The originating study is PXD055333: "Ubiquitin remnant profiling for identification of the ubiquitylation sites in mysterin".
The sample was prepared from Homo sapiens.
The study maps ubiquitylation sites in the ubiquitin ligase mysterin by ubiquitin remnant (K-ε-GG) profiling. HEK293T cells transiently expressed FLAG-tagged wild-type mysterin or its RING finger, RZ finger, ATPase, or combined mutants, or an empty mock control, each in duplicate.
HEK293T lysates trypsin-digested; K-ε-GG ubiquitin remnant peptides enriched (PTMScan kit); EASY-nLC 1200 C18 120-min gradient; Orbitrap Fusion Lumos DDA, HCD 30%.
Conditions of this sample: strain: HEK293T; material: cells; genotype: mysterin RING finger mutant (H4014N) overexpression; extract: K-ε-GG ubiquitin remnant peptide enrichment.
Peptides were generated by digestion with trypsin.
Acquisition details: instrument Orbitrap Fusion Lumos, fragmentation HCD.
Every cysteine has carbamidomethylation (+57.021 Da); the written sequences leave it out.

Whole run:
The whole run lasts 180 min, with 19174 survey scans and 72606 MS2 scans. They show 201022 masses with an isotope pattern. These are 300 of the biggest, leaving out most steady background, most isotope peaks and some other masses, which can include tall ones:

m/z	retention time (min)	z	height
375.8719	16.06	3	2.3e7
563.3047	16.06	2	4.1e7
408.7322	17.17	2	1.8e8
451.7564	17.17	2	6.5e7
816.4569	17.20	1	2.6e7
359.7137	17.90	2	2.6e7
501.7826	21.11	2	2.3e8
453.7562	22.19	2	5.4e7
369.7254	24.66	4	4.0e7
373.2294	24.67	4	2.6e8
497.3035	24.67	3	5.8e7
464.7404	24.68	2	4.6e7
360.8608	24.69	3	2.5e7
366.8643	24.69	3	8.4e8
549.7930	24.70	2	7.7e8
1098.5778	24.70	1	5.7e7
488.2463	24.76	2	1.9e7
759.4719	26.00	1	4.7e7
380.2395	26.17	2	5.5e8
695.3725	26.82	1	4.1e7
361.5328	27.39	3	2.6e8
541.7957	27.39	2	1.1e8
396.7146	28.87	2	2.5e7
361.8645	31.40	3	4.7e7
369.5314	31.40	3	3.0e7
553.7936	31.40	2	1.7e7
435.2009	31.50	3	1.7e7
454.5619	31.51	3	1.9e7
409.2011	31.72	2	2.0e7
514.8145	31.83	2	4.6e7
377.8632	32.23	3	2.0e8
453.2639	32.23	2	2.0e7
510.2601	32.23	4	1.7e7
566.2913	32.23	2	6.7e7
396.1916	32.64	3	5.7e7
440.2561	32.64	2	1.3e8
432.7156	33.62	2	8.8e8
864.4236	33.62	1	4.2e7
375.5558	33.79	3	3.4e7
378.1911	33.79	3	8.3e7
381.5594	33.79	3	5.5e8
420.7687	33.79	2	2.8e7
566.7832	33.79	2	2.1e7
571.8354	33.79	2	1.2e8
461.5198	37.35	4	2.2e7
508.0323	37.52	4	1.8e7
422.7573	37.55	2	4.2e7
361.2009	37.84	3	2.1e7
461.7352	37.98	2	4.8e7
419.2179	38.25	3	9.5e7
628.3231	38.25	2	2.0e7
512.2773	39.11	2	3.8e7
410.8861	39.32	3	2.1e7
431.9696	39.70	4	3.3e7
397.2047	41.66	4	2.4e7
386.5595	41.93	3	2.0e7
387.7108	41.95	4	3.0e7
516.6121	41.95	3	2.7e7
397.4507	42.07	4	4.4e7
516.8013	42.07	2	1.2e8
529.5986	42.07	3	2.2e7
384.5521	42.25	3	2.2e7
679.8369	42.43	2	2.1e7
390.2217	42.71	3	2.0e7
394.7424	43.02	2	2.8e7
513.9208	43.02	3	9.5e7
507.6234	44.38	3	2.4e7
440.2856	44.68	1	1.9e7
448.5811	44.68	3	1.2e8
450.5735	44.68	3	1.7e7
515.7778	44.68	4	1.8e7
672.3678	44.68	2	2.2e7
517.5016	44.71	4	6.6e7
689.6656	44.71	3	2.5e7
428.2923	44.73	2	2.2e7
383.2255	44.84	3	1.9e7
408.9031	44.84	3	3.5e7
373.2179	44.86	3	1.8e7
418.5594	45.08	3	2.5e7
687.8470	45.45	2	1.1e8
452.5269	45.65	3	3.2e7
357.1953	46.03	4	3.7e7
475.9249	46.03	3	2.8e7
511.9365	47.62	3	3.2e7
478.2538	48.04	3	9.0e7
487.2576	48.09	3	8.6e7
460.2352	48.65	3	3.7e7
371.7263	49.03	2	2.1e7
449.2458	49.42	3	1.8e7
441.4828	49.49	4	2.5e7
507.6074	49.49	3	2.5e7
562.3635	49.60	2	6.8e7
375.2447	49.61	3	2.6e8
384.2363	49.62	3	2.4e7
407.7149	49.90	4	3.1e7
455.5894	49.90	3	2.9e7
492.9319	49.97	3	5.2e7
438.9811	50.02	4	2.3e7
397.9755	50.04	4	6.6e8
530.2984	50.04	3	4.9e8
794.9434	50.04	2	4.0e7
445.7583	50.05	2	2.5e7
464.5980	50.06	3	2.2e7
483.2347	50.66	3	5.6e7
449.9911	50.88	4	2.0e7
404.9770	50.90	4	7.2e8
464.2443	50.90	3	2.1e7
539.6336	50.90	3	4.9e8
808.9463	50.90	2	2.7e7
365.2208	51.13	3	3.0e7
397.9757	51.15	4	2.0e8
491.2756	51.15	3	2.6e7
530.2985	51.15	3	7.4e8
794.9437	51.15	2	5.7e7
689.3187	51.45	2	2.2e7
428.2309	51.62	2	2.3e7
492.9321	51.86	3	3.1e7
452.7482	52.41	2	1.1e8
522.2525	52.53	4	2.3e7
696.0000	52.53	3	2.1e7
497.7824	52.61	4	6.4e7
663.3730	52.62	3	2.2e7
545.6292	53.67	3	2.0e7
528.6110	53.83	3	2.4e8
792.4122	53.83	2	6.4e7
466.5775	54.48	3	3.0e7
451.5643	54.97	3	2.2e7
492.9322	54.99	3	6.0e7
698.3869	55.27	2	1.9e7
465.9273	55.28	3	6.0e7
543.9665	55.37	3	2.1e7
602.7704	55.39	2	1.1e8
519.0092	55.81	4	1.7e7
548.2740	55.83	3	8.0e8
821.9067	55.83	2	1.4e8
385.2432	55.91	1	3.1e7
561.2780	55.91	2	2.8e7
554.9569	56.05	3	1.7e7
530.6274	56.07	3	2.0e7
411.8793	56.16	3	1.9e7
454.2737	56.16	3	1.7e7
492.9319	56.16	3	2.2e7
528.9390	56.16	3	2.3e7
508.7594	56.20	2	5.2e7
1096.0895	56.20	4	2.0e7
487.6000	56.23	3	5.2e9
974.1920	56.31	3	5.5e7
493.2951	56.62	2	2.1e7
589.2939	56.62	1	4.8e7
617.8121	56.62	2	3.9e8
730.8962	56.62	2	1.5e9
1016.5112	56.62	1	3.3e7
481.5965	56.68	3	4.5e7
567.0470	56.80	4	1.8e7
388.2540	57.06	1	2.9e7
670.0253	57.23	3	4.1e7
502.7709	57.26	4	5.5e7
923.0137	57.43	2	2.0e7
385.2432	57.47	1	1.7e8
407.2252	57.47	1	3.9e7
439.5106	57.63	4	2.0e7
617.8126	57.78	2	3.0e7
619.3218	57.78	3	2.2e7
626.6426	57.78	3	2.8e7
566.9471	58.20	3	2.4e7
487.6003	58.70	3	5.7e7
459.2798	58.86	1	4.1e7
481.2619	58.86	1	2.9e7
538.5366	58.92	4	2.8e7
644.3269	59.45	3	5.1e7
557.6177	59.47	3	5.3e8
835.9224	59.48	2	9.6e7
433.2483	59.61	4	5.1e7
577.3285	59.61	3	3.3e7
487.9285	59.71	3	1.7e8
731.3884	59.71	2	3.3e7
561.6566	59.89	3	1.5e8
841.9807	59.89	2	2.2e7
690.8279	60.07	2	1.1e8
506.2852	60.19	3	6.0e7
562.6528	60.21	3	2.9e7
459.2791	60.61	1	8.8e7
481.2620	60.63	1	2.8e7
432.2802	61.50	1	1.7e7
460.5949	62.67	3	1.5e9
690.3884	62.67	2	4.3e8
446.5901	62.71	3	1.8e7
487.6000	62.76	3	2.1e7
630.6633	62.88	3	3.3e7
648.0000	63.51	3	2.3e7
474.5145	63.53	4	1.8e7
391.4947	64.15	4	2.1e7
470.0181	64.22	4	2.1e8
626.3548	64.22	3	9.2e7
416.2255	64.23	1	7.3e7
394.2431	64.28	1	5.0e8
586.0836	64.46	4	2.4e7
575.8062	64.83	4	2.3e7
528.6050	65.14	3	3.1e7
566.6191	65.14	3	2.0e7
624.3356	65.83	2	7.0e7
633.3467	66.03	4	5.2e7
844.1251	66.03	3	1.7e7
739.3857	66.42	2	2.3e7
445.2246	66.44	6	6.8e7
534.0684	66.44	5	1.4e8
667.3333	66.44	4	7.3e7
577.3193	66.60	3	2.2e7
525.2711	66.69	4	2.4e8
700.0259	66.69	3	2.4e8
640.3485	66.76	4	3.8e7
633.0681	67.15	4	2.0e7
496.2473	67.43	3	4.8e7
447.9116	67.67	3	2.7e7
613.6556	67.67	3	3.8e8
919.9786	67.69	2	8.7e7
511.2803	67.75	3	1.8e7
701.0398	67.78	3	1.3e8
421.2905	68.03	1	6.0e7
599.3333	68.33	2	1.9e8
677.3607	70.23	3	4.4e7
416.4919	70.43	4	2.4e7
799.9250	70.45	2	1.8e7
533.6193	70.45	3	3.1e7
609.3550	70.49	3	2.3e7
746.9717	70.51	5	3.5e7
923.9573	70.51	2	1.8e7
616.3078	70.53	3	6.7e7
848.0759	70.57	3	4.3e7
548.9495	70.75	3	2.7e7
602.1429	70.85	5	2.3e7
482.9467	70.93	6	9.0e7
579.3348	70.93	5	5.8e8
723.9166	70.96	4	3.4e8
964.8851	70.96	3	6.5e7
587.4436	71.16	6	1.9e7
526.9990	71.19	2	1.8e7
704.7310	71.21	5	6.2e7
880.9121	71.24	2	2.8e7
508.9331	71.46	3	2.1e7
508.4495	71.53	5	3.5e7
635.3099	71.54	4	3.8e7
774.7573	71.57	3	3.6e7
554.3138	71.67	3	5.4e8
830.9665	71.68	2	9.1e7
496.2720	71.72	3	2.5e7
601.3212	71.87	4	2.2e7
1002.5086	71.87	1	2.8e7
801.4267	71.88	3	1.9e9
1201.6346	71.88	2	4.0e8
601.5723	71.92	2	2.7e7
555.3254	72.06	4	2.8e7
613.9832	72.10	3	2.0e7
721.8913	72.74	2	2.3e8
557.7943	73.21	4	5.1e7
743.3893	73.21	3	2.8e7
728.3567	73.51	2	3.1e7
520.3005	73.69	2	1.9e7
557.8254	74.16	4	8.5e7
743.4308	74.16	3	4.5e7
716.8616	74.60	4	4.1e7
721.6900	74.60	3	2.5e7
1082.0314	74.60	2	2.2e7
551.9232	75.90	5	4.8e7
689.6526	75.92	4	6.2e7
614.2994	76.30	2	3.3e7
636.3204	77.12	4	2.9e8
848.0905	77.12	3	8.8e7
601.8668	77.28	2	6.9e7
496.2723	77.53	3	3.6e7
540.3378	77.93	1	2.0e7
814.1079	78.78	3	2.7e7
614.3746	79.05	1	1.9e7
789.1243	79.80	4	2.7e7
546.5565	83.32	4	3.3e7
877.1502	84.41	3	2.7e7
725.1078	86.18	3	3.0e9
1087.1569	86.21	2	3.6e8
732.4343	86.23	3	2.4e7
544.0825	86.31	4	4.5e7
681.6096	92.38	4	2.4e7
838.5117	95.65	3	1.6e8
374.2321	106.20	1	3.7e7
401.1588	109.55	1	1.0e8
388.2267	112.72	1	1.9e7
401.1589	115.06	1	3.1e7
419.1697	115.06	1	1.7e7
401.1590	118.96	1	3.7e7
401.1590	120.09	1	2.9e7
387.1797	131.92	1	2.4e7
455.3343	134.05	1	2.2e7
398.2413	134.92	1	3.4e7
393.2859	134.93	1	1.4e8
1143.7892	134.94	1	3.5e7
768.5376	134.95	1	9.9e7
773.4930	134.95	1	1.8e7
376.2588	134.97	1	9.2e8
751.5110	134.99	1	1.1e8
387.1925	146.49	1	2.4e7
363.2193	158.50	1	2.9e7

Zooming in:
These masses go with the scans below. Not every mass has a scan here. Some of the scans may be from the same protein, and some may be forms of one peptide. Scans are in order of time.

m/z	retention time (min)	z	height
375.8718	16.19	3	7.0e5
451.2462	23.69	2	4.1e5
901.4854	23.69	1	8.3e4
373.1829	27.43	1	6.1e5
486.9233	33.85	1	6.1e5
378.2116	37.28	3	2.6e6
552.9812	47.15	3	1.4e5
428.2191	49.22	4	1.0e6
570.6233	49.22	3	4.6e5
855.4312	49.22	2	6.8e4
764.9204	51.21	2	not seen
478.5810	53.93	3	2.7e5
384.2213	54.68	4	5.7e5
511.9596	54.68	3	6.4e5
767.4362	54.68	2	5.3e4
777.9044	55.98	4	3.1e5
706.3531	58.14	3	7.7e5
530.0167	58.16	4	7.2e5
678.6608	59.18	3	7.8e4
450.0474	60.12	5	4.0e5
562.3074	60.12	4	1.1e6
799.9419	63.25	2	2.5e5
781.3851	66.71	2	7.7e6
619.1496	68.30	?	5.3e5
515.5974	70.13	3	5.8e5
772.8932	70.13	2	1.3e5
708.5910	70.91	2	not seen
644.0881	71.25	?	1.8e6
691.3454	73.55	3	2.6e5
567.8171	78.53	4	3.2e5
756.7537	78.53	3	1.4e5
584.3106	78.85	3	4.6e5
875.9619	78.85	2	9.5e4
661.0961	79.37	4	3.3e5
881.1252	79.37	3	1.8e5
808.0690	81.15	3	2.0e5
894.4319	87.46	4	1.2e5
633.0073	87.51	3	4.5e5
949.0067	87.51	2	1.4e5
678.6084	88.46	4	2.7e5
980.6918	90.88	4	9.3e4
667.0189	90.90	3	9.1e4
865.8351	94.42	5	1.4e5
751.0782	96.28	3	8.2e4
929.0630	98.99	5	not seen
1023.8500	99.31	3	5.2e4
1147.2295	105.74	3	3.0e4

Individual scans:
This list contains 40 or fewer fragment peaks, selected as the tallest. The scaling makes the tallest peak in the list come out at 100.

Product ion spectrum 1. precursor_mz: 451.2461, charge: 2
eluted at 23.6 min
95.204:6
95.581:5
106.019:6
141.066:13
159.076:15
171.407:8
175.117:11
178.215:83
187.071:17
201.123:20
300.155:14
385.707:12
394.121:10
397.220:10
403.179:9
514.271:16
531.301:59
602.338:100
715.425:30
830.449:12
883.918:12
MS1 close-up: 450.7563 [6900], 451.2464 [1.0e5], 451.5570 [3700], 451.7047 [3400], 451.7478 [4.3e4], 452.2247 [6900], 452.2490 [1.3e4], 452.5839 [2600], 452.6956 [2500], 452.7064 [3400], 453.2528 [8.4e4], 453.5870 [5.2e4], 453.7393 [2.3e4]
Fragment annotation: 159.076 [a2], 175.117 [y1], 187.071 [b2], 300.155 [b3], 514.271 [y3-NH3], 531.301 [y3], 602.338 [y4], 715.425 [y5], 830.449 [y6]
Best match: ADLANK[GG]R 99%

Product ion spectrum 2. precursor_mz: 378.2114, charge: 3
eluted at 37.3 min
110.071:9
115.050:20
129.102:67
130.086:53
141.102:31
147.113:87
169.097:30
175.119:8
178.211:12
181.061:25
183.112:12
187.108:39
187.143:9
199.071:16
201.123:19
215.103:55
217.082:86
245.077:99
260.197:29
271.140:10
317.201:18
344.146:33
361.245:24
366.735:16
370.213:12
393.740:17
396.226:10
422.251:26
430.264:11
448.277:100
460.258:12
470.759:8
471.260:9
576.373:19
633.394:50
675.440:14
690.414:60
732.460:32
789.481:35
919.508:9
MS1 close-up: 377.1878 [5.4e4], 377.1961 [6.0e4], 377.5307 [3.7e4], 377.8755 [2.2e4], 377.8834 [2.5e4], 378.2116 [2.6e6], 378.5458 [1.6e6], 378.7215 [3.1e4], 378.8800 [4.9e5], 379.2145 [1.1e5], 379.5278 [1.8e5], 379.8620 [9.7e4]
Fragment annotation: nothing assigned
Best match: unknown

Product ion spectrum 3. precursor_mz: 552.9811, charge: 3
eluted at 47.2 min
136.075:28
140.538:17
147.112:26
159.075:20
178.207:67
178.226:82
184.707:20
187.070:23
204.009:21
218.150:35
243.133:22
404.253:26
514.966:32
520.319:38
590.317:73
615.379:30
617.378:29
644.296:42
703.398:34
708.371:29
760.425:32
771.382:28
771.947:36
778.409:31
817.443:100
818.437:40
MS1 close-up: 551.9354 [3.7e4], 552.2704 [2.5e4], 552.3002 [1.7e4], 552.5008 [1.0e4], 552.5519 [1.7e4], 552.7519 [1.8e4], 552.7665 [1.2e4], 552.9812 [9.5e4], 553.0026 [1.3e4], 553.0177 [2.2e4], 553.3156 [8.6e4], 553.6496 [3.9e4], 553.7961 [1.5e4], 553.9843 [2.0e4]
Fragment annotation: 147.112 [y1], 218.150 [y2], 404.253 [y4], 590.317 [y6], 703.398 [y7], 708.371 [y14++], 760.425 [y8], 817.443 [y9]
Best match: KLLEGGK[GG]GGIADSVAK 75% / K[GG]LLEGGKGGIADSVAK 20%

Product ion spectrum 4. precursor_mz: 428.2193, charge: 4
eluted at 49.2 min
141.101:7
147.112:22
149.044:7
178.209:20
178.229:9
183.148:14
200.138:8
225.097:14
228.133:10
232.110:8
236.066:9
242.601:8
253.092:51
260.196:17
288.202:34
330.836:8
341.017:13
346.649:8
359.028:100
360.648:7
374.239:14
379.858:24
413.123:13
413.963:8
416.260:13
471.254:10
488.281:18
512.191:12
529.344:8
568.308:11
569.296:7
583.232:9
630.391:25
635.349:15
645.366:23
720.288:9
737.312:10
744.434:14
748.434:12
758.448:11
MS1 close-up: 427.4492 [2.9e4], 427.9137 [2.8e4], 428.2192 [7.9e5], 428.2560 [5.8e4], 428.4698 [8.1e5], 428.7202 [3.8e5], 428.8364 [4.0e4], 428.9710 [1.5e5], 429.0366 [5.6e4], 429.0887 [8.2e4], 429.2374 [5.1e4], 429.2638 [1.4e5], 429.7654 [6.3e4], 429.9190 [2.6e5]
Fragment annotation: 147.112 [y1], 225.097 [a2], 253.092 [b2], 260.196 [y2], 360.648 [b6++], 374.239 [y3], 413.123 [b3], 471.254 [y4-NH3], 488.281 [y4], 512.191 [b4], 583.232 [b5], 635.349 [y5], 720.288 [b6], 748.434 [y6]
Best match: DHCVAHK[GG]LFNNLK 99%

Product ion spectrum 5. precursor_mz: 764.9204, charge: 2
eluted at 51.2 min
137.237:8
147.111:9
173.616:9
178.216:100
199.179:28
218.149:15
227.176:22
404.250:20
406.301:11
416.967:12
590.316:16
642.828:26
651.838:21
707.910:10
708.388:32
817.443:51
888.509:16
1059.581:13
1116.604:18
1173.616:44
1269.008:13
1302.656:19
Fragment annotation: 147.111 [y1], 199.179 [a2], 218.149 [y2], 227.176 [b2], 404.250 [y4], 590.316 [y6], 642.828 [y13-H2O++], 651.838 [y13++], 708.388 [y14++], 817.443 [y9], 1059.581 [y10], 1116.604 [y11], 1173.616 [y12], 1302.656 [y13]
Best match: LLEGGK[GG]GGIADSVAK 99%

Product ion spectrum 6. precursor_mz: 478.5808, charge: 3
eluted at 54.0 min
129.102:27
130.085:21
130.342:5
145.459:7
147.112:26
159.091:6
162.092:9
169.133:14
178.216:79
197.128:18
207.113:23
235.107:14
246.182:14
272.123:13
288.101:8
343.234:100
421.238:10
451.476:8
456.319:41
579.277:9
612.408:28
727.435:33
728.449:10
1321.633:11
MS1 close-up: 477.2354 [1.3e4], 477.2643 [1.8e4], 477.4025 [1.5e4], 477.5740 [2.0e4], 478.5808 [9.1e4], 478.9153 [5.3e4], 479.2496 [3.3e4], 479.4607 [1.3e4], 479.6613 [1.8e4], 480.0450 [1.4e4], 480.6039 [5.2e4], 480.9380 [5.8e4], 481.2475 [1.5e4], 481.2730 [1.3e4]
Fragment annotation: 129.102 [y1-H2O], 130.085 [y1-NH3], 147.112 [y1], 169.133 [int PV-CO], 197.128 [int PV], 207.113 [a2], 235.107 [b2], 246.182 [y2], 272.123 [int DGV], 343.234 [y3], 456.319 [y4], 612.408 [y6], 727.435 [y7]
Best match: FSDDK[GG]DGVLPVK 99%

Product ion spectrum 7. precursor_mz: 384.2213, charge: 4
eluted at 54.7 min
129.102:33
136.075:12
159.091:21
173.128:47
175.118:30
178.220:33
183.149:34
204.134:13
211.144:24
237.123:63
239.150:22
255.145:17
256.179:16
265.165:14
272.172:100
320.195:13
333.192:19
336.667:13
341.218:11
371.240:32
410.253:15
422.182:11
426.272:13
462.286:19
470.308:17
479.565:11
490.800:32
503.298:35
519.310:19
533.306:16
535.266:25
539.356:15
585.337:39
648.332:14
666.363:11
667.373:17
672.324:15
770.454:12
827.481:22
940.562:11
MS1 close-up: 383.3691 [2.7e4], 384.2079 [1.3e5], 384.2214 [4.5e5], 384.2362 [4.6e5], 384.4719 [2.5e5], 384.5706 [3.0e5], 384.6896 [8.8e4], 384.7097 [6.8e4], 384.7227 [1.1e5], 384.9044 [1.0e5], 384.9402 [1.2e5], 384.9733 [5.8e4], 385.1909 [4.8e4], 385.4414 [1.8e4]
Fragment annotation: 129.102 [y1-H2O], 173.128 [a2], 204.134 [y2], 426.272 [b4], 533.306 [y4], 539.356 [b5], 648.332 [y5], 667.373 [y11++]
Best match: TVKPLSLFDSK[GG]GK 90%
Likely co-fragmented peptide: VRPGFCFHLCSR [z=4] - 175.118 [y1], 256.179 [b2], 410.253 [b4], 422.182 [y3], 535.266 [y4], 672.324 [y5]

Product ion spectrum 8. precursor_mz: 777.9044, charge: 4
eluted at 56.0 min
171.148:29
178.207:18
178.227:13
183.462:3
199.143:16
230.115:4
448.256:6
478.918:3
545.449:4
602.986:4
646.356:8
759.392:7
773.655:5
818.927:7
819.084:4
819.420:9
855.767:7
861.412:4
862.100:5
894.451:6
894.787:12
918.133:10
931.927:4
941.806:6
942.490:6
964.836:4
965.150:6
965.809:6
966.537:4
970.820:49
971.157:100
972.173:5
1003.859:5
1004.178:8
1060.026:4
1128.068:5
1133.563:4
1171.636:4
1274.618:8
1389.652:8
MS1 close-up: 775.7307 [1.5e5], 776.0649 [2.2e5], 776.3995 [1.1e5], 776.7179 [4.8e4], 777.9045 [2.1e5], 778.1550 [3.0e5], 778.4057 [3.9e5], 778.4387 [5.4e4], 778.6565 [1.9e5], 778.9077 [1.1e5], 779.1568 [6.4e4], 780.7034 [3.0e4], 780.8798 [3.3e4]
Fragment annotation: 171.148 [a2], 199.143 [b2], 230.115 [int SAA], 448.256 [y4], 646.356 [y6], 759.392 [y14++], 773.655 [parent-NH3++++], 894.451 [y24+++], 894.787 [y24+++ isotope], 918.133 [y25+++], 941.806 [y26+++], 966.537 [b18++], 970.820 [y27+++], 971.157 [y27+++ isotope], 1003.859 [y28+++], 1128.068 [y20++], 1274.618 [y12], 1389.652 [y13]
Best match: VVSAAVQAQHSATK[GG]VKDPTEEATPTPFGK 45% / VVSAAVQAQHSATKVK[GG]DPTEEATPTPFGK 45%

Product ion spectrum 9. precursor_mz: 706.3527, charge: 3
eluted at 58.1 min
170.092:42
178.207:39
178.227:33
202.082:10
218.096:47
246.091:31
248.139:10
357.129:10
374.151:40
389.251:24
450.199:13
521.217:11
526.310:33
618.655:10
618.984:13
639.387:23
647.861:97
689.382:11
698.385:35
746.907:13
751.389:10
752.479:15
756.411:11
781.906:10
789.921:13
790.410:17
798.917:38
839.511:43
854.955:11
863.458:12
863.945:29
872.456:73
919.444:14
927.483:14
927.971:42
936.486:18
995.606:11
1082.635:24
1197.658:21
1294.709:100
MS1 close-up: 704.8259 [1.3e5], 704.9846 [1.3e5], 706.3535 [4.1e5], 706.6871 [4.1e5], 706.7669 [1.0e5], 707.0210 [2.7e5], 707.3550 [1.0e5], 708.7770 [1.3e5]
Fragment annotation: 202.082 [int SN], 218.096 [a2], 246.091 [b2], 374.151 [b3], 389.251 [y2], 450.199 [int FSNT], 521.217 [b4], 526.310 [y3], 639.387 [y4], 647.861 [y11++], 689.382 [y12-H2O++], 698.385 [y12++], 752.479 [y5], 789.921 [y14-H2O++], 790.410 [y14-NH3++], 798.917 [y14++], 839.511 [y6], 863.458 [y15-H2O++], 863.945 [y15-NH3++], 872.456 [y15++], 927.483 [y16-H2O++], 927.971 [y16-NH3++], 936.486 [y16++], 995.606 [y8], 1082.635 [y9], 1197.658 [y10], 1294.709 [y11]
Best match: NMQFSNTPDSGVSLLHK[GG]K 98%

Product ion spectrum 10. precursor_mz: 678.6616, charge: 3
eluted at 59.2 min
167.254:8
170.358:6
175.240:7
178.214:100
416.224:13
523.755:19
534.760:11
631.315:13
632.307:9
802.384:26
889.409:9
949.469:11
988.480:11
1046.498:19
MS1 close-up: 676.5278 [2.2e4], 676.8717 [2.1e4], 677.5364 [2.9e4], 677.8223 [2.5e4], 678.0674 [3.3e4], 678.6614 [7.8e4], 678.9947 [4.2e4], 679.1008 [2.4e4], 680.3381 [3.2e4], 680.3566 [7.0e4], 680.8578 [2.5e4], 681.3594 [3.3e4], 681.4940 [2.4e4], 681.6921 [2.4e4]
Fragment annotation: 416.224 [y4], 523.755 [y10++], 534.760 [b9-NH3++], 631.315 [y6], 802.384 [y8], 988.480 [b8], 1046.498 [y10]
Best match: VPEK[GG]ADFSPFGNSQGPSR 60%

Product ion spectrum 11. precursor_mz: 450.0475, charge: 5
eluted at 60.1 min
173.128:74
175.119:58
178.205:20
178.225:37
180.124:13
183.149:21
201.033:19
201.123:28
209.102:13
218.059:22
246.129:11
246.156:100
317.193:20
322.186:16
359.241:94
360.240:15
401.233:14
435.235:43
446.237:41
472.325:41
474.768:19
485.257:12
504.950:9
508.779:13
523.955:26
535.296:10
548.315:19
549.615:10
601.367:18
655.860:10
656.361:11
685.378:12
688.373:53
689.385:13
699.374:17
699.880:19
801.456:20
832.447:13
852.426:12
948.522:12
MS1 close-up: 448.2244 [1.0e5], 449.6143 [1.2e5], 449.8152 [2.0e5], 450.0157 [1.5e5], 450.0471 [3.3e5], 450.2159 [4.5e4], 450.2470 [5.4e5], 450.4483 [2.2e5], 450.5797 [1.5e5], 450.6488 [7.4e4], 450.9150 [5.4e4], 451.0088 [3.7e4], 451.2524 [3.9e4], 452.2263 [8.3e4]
Fragment annotation: 175.119 [y1], 180.124 [y3++], 246.156 [y2], 322.186 [b3], 359.241 [y3], 472.325 [y4], 535.296 [b10-NH3++], 601.367 [y5], 656.361 [b11-NH3++]
Best match: LAHALLHTQTK[GG]EGMELLAR 90%

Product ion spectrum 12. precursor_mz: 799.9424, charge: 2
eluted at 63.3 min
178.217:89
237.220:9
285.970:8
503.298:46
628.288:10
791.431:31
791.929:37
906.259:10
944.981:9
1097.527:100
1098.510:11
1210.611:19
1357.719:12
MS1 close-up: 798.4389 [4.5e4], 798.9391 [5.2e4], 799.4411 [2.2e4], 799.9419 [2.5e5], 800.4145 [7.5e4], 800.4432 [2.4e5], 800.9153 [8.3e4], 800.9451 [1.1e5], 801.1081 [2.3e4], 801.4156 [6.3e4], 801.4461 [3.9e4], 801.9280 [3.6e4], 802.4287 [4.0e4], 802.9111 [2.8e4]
Fragment annotation: nothing assigned
Best match: no reliable match

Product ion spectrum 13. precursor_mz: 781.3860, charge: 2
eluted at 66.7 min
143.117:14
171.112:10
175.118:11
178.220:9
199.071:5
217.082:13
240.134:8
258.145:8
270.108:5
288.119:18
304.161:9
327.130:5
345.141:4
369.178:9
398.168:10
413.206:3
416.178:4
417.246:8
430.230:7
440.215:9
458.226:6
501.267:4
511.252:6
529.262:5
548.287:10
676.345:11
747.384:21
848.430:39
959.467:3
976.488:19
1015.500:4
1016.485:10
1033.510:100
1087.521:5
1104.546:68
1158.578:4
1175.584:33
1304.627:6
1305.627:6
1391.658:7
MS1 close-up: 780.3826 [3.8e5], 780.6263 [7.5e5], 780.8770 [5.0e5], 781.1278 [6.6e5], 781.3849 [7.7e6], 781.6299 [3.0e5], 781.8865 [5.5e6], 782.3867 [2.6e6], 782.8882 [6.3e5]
Fragment annotation: 143.117 [a2], 171.112 [b2], 175.118 [y1], 199.071 [int SE-H2O], 217.082 [int SE], 240.134 [b3-H2O], 258.145 [b3], 270.108 [int SEA-H2O], 288.119 [int SEA], 304.161 [y2], 369.178 [b4-H2O], 417.246 [y3], 430.230 [a5], 440.215 [b5-H2O], 458.226 [b5], 501.267 [a6], 511.252 [b6-H2O], 529.262 [b6], 548.287 [y4], 676.345 [y5], 747.384 [y6], 848.430 [y7], 959.467 [y8-NH3], 976.488 [y8], 1015.500 [y9-H2O], 1016.485 [y9-NH3], 1033.510 [y9], 1087.521 [y10-NH3], 1104.546 [y10], 1175.584 [y11], 1304.627 [y12], 1305.627 [y12 isotope], 1391.658 [y13]
Best match: GLSEAAGQTAQMLER 99%

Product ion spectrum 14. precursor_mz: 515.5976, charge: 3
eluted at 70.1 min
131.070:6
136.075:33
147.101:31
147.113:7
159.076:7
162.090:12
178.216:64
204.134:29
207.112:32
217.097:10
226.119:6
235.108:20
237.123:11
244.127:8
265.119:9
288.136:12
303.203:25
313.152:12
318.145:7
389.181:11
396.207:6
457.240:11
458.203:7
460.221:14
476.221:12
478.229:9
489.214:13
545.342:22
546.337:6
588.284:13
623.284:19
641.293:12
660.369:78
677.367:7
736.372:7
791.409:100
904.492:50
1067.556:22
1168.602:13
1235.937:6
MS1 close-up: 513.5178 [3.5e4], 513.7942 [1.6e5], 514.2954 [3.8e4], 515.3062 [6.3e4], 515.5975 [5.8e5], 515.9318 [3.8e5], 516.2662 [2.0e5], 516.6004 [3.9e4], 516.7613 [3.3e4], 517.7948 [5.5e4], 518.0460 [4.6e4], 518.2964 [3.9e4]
Fragment annotation: 136.075 [imm Y], 147.113 [y1], 159.076 [int SA], 204.134 [y2], 207.112 [a2], 217.097 [b2-H2O], 226.119 [int AAT-H2O], 235.108 [b2], 237.123 [int TY-CO], 244.127 [int AAT], 265.119 [int TY], 288.136 [b3-H2O], 303.203 [y3], 396.207 [y6++], 457.240 [int DK[GG]V], 460.221 [b5-H2O], 478.229 [b5], 489.214 [int MDK[GG]], 545.342 [y4], 588.284 [int MDK[GG]V], 623.284 [b6-H2O], 641.293 [b6], 660.369 [y5], 736.372 [b7-H2O], 791.409 [y6], 904.492 [y7], 1067.556 [y8], 1168.602 [y9]
Best match: FSAATYLMDK[GG]VGK 99%

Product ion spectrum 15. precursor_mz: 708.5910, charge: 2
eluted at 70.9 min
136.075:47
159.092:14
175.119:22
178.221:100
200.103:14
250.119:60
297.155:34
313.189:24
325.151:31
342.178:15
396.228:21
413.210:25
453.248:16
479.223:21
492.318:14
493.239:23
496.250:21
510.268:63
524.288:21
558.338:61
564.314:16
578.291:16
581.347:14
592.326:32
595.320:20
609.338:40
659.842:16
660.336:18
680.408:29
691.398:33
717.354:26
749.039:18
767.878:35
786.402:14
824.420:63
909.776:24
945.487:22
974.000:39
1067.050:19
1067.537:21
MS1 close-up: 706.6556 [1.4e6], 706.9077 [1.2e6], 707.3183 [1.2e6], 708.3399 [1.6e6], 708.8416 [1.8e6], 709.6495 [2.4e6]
Fragment annotation: nothing assigned
Best match: unassigned

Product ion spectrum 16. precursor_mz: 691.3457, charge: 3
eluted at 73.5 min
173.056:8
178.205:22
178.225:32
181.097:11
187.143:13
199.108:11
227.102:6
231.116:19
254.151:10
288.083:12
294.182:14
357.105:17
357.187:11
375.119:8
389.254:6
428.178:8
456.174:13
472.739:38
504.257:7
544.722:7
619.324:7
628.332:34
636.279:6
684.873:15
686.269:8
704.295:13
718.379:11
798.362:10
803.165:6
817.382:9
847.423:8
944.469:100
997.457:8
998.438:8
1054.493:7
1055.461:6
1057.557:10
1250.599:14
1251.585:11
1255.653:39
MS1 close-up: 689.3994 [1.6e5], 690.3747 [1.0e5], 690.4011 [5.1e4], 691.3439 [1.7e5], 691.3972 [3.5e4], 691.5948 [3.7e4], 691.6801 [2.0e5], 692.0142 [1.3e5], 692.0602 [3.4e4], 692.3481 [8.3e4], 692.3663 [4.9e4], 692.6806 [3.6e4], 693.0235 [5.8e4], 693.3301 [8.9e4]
Fragment annotation: 173.056 [b2], 181.097 [int PT-H2O], 199.108 [int PT], 227.102 [int PE], 231.116 [int VM], 288.083 [b3], 357.105 [b4-H2O], 375.119 [b4], 389.254 [y2], 456.174 [b5-H2O], 472.739 [y7++], 619.324 [y10-H2O++], 628.332 [y10++], 684.873 [y11++], 704.295 [b7], 718.379 [y5], 798.362 [int PEEEAK[GG]], 817.382 [b8], 847.423 [y6], 944.469 [y7], 997.457 [b10-H2O], 1057.557 [y8], 1255.653 [y10]
Best match: DGDSVMVLPTIPEEEAK[GG]K 95%

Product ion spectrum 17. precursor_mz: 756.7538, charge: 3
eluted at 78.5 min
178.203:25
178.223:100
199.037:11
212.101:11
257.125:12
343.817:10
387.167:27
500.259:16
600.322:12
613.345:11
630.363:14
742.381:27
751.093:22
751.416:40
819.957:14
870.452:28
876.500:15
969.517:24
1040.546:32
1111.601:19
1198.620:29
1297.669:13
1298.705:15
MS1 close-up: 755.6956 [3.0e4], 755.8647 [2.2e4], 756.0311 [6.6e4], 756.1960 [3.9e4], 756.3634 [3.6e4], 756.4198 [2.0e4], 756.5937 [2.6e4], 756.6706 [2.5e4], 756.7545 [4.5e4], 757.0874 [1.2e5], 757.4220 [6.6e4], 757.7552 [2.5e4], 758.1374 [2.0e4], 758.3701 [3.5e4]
Fragment annotation: 257.125 [b2], 387.167 [b3-NH3], 500.259 [b4-NH3], 613.345 [b5-NH3], 630.363 [b5], 742.381 [y7], 819.957 [y15++], 870.452 [y8], 876.500 [y16++], 969.517 [y9], 1040.546 [y10], 1111.601 [y11], 1198.620 [y12], 1297.669 [y13]
Best match: QQFLLK[GG]VVSAAVQAQHSATK 99%

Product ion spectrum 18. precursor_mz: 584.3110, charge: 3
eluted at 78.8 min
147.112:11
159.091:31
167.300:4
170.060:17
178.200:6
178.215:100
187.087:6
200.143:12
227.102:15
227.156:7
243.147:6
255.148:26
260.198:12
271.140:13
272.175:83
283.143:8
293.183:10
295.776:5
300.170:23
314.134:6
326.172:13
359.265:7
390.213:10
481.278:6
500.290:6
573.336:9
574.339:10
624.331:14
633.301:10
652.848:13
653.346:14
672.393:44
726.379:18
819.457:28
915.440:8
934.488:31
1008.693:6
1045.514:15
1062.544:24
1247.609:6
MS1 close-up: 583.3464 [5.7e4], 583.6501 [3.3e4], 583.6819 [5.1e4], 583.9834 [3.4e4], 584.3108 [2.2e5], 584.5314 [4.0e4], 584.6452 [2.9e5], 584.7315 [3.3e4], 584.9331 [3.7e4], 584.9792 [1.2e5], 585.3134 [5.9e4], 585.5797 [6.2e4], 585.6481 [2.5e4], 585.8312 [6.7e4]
Fragment annotation: 147.112 [y1], 159.091 [imm W], 227.102 [int PE], 260.198 [y2], 272.175 [a2], 293.183 [y5++], 300.170 [b2], 314.134 [int SPE], 326.172 [int PEV], 359.265 [y3], 390.213 [int FK[GG]], 633.301 [int FK[GG]QD], 652.848 [y10++], 653.346 [y10++ isotope], 672.393 [y6], 726.379 [y11++], 819.457 [y7], 915.440 [b6-NH3], 934.488 [y8], 1045.514 [y9-NH3], 1062.544 [y9]
Best match: WIFK[GG]QDFSPEVLK 99%

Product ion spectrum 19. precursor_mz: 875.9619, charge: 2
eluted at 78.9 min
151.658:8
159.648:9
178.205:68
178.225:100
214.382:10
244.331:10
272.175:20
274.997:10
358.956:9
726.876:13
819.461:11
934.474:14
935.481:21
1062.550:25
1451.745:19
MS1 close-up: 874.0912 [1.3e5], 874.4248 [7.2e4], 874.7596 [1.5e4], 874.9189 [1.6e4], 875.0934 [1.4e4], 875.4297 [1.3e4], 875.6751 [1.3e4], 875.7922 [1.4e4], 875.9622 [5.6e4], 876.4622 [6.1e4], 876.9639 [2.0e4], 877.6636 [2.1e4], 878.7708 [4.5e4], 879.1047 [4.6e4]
The same neutral mass as scan 18, at another charge and at about the same time. Shared peaks include scan 18's y7, y8 and y9.
Fragment annotation: 272.175 [a2], 819.461 [y7], 934.474 [y8], 1062.550 [y9], 1451.745 [y11]
Best match: WIFK[GG]QDFSPEVLK 90%

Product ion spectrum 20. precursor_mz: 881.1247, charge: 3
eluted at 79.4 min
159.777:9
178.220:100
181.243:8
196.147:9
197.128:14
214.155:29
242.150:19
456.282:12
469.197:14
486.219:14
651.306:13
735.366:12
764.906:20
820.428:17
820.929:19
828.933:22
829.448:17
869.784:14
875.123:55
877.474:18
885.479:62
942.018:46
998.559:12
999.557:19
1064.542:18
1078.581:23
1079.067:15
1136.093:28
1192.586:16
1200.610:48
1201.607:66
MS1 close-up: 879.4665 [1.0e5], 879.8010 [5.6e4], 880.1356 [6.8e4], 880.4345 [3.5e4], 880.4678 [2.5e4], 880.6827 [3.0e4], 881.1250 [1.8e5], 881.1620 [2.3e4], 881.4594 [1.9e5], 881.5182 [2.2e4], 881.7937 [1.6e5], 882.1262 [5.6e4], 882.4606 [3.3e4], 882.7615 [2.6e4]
Fragment annotation: 214.155 [a2], 242.150 [b2], 456.282 [int ILQT], 469.197 [b4-NH3], 486.219 [b4], 735.366 [y7], 764.906 [y13++], 820.428 [y14-NH3++], 820.929 [y14-NH3++ isotope], 828.933 [y14++], 875.123 [parent-H2O+++], 885.479 [y15++], 942.018 [y16++], 998.559 [y17++], 1064.542 [y9], 1078.581 [y18++], 1136.093 [y19++], 1200.610 [y20++], 1201.607 [y10]
Best match: QLEDCLILQTLLHSK[GG]GNTQTSK 95%

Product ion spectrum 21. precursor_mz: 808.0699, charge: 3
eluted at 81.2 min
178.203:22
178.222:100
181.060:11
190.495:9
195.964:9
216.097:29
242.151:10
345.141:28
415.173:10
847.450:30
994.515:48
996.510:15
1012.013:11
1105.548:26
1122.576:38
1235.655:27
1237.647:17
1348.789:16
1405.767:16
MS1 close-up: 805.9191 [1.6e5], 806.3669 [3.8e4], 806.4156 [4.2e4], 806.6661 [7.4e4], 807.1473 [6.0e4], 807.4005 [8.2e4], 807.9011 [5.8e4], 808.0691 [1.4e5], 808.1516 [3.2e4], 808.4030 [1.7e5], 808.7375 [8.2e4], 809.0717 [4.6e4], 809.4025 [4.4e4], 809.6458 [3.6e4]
Fragment annotation: 216.097 [b2], 242.151 [int LQ], 345.141 [b3], 847.450 [y6], 994.515 [y7], 1105.548 [y8-NH3], 1122.576 [y8], 1235.655 [y9], 1405.767 [y11]
Best match: SQELESVDEGLLQFCANK[GG]LK 90%

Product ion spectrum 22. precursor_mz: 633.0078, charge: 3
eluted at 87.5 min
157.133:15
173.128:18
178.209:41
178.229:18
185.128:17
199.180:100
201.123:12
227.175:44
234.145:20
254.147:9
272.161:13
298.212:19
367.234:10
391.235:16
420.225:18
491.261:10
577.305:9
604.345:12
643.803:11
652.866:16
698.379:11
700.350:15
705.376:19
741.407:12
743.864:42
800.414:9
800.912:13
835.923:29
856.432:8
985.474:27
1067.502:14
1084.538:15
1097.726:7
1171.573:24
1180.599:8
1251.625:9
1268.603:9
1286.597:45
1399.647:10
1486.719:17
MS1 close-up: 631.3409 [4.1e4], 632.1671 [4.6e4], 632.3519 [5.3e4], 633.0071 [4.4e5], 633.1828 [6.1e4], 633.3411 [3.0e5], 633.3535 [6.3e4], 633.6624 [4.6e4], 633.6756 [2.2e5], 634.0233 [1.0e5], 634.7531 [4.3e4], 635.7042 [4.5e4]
Fragment annotation: 157.133 [int IA-CO], 173.128 [int LS-CO], 185.128 [int IA], 199.180 [a2], 201.123 [int LS], 227.175 [b2], 234.145 [y2], 254.147 [int ALS-H2O], 272.161 [int ALS], 298.212 [b3], 420.225 [y3], 491.261 [y4], 604.345 [y5], 643.803 [y11++], 700.350 [y12++], 741.407 [y6], 743.864 [y13++], 835.923 [y15++], 856.432 [y7], 985.474 [y8], 1084.538 [y9], 1171.573 [y10], 1286.597 [y11], 1486.719 [y13]
Best match: LIALSIDSVEDHLAWSK 99%

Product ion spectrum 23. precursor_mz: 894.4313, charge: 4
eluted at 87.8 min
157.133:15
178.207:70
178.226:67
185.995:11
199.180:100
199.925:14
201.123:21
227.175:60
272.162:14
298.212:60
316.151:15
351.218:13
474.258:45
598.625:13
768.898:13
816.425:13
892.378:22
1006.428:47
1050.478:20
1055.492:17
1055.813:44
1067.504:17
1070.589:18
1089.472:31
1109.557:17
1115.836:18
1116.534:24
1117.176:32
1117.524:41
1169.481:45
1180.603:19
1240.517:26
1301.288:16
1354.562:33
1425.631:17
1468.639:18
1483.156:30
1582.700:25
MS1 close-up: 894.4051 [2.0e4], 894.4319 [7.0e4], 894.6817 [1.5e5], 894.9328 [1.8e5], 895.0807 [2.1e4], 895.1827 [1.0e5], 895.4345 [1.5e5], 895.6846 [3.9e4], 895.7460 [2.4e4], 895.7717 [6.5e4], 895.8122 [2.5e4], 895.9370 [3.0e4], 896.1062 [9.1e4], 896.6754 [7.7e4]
Fragment annotation: 199.180 [a2], 201.123 [int LS], 227.175 [b2], 272.162 [int ALS], 298.212 [b3], 316.151 [int SID], 474.258 [y4], 892.378 [y7], 1006.428 [y8], 1055.492 [y26+++], 1169.481 [y9], 1240.517 [y10], 1354.562 [y11], 1582.700 [y13]
Best match: LIALSIDSVEDHLAWSK[GG]DINAYNCEEPTEK 90%

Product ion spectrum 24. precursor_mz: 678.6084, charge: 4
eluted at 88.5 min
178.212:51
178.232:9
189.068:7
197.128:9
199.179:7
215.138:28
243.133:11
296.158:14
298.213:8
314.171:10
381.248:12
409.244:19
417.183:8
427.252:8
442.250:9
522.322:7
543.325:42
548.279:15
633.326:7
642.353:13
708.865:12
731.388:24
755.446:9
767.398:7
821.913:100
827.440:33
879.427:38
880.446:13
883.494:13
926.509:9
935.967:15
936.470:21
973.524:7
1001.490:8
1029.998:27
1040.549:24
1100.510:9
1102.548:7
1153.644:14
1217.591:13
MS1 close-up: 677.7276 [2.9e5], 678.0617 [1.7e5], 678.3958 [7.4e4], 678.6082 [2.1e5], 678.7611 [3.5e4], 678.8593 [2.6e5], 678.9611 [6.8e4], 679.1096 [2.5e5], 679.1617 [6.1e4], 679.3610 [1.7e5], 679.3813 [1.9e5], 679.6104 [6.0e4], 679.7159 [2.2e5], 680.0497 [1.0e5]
Fragment annotation: 189.068 [int GM], 197.128 [int PV], 215.138 [a2], 243.133 [b2], 296.158 [b3-H2O], 298.213 [int LAI], 314.171 [b3], 409.244 [b4-H2O], 417.183 [int GMLD], 427.252 [b4], 522.322 [b5-H2O], 543.325 [y5], 548.279 [y14+++], 731.388 [y7], 821.913 [y14++], 879.427 [y15++], 935.967 [y16++], 936.470 [y16++ isotope], 973.524 [y8], 1001.490 [y17++], 1029.998 [y18++], 1217.591 [y10]
Best match: ELAILLGMLDPAEKDEK[GG]GMPVTAR 98%

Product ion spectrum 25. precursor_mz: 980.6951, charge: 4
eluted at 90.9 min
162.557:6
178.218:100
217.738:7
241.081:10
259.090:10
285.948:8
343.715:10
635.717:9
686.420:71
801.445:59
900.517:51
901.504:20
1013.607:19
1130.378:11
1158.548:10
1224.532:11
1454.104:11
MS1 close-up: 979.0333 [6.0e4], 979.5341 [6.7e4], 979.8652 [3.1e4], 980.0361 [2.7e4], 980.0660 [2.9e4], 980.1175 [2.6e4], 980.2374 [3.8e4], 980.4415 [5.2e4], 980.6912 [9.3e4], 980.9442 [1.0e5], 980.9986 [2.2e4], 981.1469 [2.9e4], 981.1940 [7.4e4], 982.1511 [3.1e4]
Fragment annotation: 343.715 [y6++], 686.420 [y6], 801.445 [y7], 900.517 [y8], 1013.607 [y9], 1158.548 [b9]
Best match: GLEDEQK[GG]MLTESGDPEEEEEEEEELVDPLTTVR with an M+1 precursor 60%

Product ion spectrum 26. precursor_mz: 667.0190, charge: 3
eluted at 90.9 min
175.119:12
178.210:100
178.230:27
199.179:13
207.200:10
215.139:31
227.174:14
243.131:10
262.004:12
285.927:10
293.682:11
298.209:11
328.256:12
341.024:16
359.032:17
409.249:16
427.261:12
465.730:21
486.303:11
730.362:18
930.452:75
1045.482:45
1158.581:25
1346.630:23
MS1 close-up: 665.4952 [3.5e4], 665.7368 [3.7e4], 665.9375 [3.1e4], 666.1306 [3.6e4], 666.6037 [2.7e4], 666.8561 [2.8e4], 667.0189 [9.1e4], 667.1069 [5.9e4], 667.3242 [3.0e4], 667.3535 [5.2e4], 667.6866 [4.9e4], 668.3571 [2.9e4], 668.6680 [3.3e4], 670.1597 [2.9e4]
Compared with scan 24, this peptide measures about 712.37 Da lighter. Recurring here: scan 24's b2 and b4. Moved by the same mass, divided by the ion's charge: scan 24's y14++ to 465.730 (y7++ here).
Fragment annotation: 199.179 [int IL-CO], 215.139 [a2], 227.174 [int IL], 243.131 [b2], 409.249 [b4-H2O], 427.261 [b4], 465.730 [y7++], 730.362 [y12++], 930.452 [y7], 1045.482 [y8], 1158.581 [y9], 1346.630 [y11]
Best match: ELAILLGMLDPAEK[GG]DEK 70% / ELAILLGMLDPAEKDEK[GG] 20%

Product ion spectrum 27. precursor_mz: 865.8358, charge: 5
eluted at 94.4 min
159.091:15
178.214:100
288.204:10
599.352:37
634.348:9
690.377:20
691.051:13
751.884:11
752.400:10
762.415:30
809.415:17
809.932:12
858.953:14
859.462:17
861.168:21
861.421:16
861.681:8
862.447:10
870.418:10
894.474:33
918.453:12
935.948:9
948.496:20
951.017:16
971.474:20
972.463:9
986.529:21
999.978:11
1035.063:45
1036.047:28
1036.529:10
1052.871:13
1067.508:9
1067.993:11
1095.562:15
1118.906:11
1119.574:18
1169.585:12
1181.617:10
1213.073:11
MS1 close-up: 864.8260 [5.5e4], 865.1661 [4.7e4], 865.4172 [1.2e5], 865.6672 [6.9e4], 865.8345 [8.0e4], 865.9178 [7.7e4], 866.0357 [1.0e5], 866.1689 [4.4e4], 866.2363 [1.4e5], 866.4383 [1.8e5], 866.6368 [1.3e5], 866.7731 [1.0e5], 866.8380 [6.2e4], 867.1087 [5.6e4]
Fragment annotation: 159.091 [imm W], 634.348 [y17+++], 690.377 [y19+++], 752.400 [y20+++], 809.415 [y14++], 858.953 [y15++], 859.462 [y15++ isotope], 862.447 [parent-NH3^5], 870.418 [b8], 894.474 [y16++], 951.017 [y17++], 971.474 [b9], 986.529 [y18++], 1035.063 [y19++], 1052.871 [y27+++], 1118.906 [y29+++], 1119.574 [y20-NH3++], 1169.585 [b11], 1181.617 [y10], 1213.073 [b21++]
Best match: VKDPTEEATPTPFGK[GG]DQDWPALAVDLAHHLQVSEDVVR 85%

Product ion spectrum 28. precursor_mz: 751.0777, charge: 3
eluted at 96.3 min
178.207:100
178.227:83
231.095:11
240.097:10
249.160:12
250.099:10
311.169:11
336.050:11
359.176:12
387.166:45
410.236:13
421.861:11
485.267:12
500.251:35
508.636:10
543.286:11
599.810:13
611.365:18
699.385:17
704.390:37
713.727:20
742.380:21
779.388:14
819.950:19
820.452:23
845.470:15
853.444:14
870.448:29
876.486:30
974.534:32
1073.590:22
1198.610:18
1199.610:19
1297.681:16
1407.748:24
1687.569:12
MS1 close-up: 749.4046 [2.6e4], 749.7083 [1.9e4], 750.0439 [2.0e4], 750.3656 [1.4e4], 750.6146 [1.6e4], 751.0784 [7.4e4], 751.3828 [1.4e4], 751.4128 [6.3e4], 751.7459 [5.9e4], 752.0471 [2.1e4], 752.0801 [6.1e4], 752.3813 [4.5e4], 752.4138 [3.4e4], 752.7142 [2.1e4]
Against scan 17, this peptide measures about 17.03 Da lighter. Shared peaks include that scan's y7, y8, y12, y13, y15++ and y16++. Shifted by that mass: scan 17's b2 to 240.097.
Fragment annotation: 240.097 [b2], 359.176 [a3], 387.166 [b3], 485.267 [y9++], 500.251 [b4], 543.286 [y5], 599.810 [y12++], 742.380 [y7], 819.950 [y15++], 820.452 [y15++ isotope], 870.448 [y8], 876.486 [y16++], 1198.610 [y12], 1199.610 [y12 isotope], 1297.681 [y13]
Best match: [Gln->pyro-Glu]-QQFLLK[GG]VVSAAVQAQHSATK 99%

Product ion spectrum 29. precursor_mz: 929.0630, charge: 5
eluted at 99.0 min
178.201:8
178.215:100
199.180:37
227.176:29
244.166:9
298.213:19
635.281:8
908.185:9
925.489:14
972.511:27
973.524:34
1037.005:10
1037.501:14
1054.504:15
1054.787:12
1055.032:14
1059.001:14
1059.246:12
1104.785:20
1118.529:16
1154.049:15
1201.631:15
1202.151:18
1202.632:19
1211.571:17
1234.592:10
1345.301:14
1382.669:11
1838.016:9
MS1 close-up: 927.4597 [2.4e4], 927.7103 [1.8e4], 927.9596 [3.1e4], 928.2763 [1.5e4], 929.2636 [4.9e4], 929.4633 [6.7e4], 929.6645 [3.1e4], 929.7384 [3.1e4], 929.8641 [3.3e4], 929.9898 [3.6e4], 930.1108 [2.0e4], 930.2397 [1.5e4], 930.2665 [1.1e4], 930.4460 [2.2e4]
Fragment annotation: 199.180 [a2], 227.176 [b2], 298.213 [b3], 972.511 [y8], 1037.005 [y17++], 1037.501 [y17++ isotope], 1118.529 [y18++], 1154.049 [y19++]
Best match: LIALSIDSVEDHLAWSK[GG]DINAYNCEEPTEKLPFPIIDDR 60%

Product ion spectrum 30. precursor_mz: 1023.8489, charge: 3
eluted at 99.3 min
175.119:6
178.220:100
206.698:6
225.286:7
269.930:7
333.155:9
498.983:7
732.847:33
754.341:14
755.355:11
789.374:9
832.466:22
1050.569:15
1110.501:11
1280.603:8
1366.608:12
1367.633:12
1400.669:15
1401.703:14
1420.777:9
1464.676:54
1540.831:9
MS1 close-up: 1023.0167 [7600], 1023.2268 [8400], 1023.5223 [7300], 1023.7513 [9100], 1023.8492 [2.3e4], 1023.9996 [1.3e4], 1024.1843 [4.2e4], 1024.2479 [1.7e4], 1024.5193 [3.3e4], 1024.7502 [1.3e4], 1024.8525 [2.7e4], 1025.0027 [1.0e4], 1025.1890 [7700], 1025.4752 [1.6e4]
Fragment annotation: 175.119 [y1], 333.155 [b3], 732.847 [y13++], 789.374 [y14++], 832.466 [y7], 1280.603 [y11], 1367.633 [y12], 1464.676 [y13]
Best match: NAFFK[GG]DLTSIQLLPSGEM[Oxidation]DPNFISVR 90%

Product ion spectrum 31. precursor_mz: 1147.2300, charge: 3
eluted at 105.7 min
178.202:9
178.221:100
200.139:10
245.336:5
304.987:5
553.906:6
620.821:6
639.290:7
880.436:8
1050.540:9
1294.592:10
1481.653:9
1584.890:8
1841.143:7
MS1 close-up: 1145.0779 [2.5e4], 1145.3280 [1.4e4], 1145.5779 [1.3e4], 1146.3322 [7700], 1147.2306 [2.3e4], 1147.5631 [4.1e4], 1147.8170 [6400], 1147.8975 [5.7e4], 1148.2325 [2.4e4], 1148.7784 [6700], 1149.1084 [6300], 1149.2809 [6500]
Fragment annotation: 200.139 [a2], 639.290 [y5], 880.436 [y7], 1050.540 [y9], 1294.592 [y11]
Best match: NITQTLMDTLK[GG]SQELESVDEGLLQFCANK 60%

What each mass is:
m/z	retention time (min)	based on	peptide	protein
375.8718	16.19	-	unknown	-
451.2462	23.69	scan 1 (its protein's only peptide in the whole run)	ADLANK[GG]R	RAB5A (or a close relative) (rests on one peptide)
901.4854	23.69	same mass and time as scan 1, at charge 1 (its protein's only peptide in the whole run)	ADLANK[GG]R	RAB5A (or a close relative) (rests on one peptide)
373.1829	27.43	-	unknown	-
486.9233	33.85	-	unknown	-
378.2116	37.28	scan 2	unknown	-
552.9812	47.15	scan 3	KLLEGGK[GG]GGIADSVAK (site uncertain)	RAB3GAP2
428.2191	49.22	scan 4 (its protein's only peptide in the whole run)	DHCVAHK[GG]LFNNLK	UQCRH (or a close relative) (rests on one peptide)
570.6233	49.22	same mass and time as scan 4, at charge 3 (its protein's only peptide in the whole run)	DHCVAHK[GG]LFNNLK	UQCRH (or a close relative) (rests on one peptide)
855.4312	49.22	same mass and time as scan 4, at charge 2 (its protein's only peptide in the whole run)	DHCVAHK[GG]LFNNLK	UQCRH (or a close relative) (rests on one peptide)
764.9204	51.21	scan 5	LLEGGK[GG]GGIADSVAK	RAB3GAP2
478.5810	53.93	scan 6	FSDDK[GG]DGVLPVK	RAB3GAP2
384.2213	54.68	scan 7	TVKPLSLFDSK[GG]GK	RAB3GAP2
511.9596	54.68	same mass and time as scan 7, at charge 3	TVKPLSLFDSK[GG]GK	RAB3GAP2
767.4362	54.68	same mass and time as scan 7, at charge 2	TVKPLSLFDSK[GG]GK	RAB3GAP2
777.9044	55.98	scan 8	VVSAAVQAQHSATK[GG]VKDPTEEATPTPFGK (site uncertain)	RAB3GAP2
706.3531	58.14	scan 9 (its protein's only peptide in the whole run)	NMQFSNTPDSGVSLLHK[GG]K	ITSN2 (rests on one peptide)
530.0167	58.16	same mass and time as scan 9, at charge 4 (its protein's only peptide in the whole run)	NMQFSNTPDSGVSLLHK[GG]K	ITSN2 (rests on one peptide)
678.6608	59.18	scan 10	VPEK[GG]ADFSPFGNSQGPSR (uncertain)	RAB3GAP2, if the peptide is right
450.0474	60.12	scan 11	LAHALLHTQTK[GG]EGMELLAR	RAB3GAP2
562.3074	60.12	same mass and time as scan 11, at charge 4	LAHALLHTQTK[GG]EGMELLAR	RAB3GAP2
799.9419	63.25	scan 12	unknown	-
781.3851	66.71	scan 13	GLSEAAGQTAQMLER	KIF4A
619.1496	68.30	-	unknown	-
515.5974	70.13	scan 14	FSAATYLMDK[GG]VGK	RAB3GAP2
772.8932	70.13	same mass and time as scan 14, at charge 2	FSAATYLMDK[GG]VGK	RAB3GAP2
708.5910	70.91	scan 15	unknown	-
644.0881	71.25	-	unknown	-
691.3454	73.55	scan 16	DGDSVMVLPTIPEEEAK[GG]K	PRDX6
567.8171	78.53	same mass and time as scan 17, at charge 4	QQFLLK[GG]VVSAAVQAQHSATK	RAB3GAP2
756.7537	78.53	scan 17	QQFLLK[GG]VVSAAVQAQHSATK	RAB3GAP2
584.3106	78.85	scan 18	WIFK[GG]QDFSPEVLK	RAB3GAP2
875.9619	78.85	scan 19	WIFK[GG]QDFSPEVLK	RAB3GAP2
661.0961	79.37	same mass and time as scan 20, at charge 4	QLEDCLILQTLLHSK[GG]GNTQTSK	RAB3GAP2
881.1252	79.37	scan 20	QLEDCLILQTLLHSK[GG]GNTQTSK	RAB3GAP2
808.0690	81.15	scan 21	SQELESVDEGLLQFCANK[GG]LK	RAB3GAP2
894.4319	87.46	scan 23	LIALSIDSVEDHLAWSK[GG]DINAYNCEEPTEK	PRDX6
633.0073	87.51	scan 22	LIALSIDSVEDHLAWSK	PRDX6
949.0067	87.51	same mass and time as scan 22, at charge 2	LIALSIDSVEDHLAWSK	PRDX6
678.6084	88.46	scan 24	ELAILLGMLDPAEKDEK[GG]GMPVTAR	PRDX6
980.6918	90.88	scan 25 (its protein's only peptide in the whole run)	GLEDEQK[GG]MLTESGDPEEEEEEEEELVDPLTTVR with an M+1 precursor (uncertain)	UQCRH (or a close relative), if the peptide is right (rests on one peptide)
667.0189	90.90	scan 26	ELAILLGMLDPAEK[GG]DEK (site uncertain)	PRDX6
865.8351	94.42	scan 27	VKDPTEEATPTPFGK[GG]DQDWPALAVDLAHHLQVSEDVVR	RAB3GAP2
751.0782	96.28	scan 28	[Gln->pyro-Glu]-QQFLLK[GG]VVSAAVQAQHSATK	RAB3GAP2
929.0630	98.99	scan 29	LIALSIDSVEDHLAWSK[GG]DINAYNCEEPTEKLPFPIIDDR (uncertain)	PRDX6, if the peptide is right
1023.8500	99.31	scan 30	NAFFK[GG]DLTSIQLLPSGEM[Oxidation]DPNFISVR	RAB3GAP2
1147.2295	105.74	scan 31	NITQTLMDTLK[GG]SQELESVDEGLLQFCANK (uncertain)	RAB3GAP2, if the peptide is right

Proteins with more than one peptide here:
- Scans 3, 5, 6, 7, 8, 11, 14, 17, 18, 19, 20, 21, 27, 28 and 30: 13 peptides of Rab3 GTPase-activating protein non-catalytic subunit (RAB3GAP2, Q9H2M9). These scans cover residues 622-641, 700-711, 892-913, 929-957, 1066-1078, 1175-1271 and 1312-1330 of its 1393 residues. Scans 10 and 31 may belong here too.
- Scans 16, 22, 23, 24 and 26: 5 peptides of Peroxiredoxin-6 (PRDX6, P30041). These scans cover residues 68-97, 109-132 and 183-200 of its 224 residues. Scan 29 may belong here too.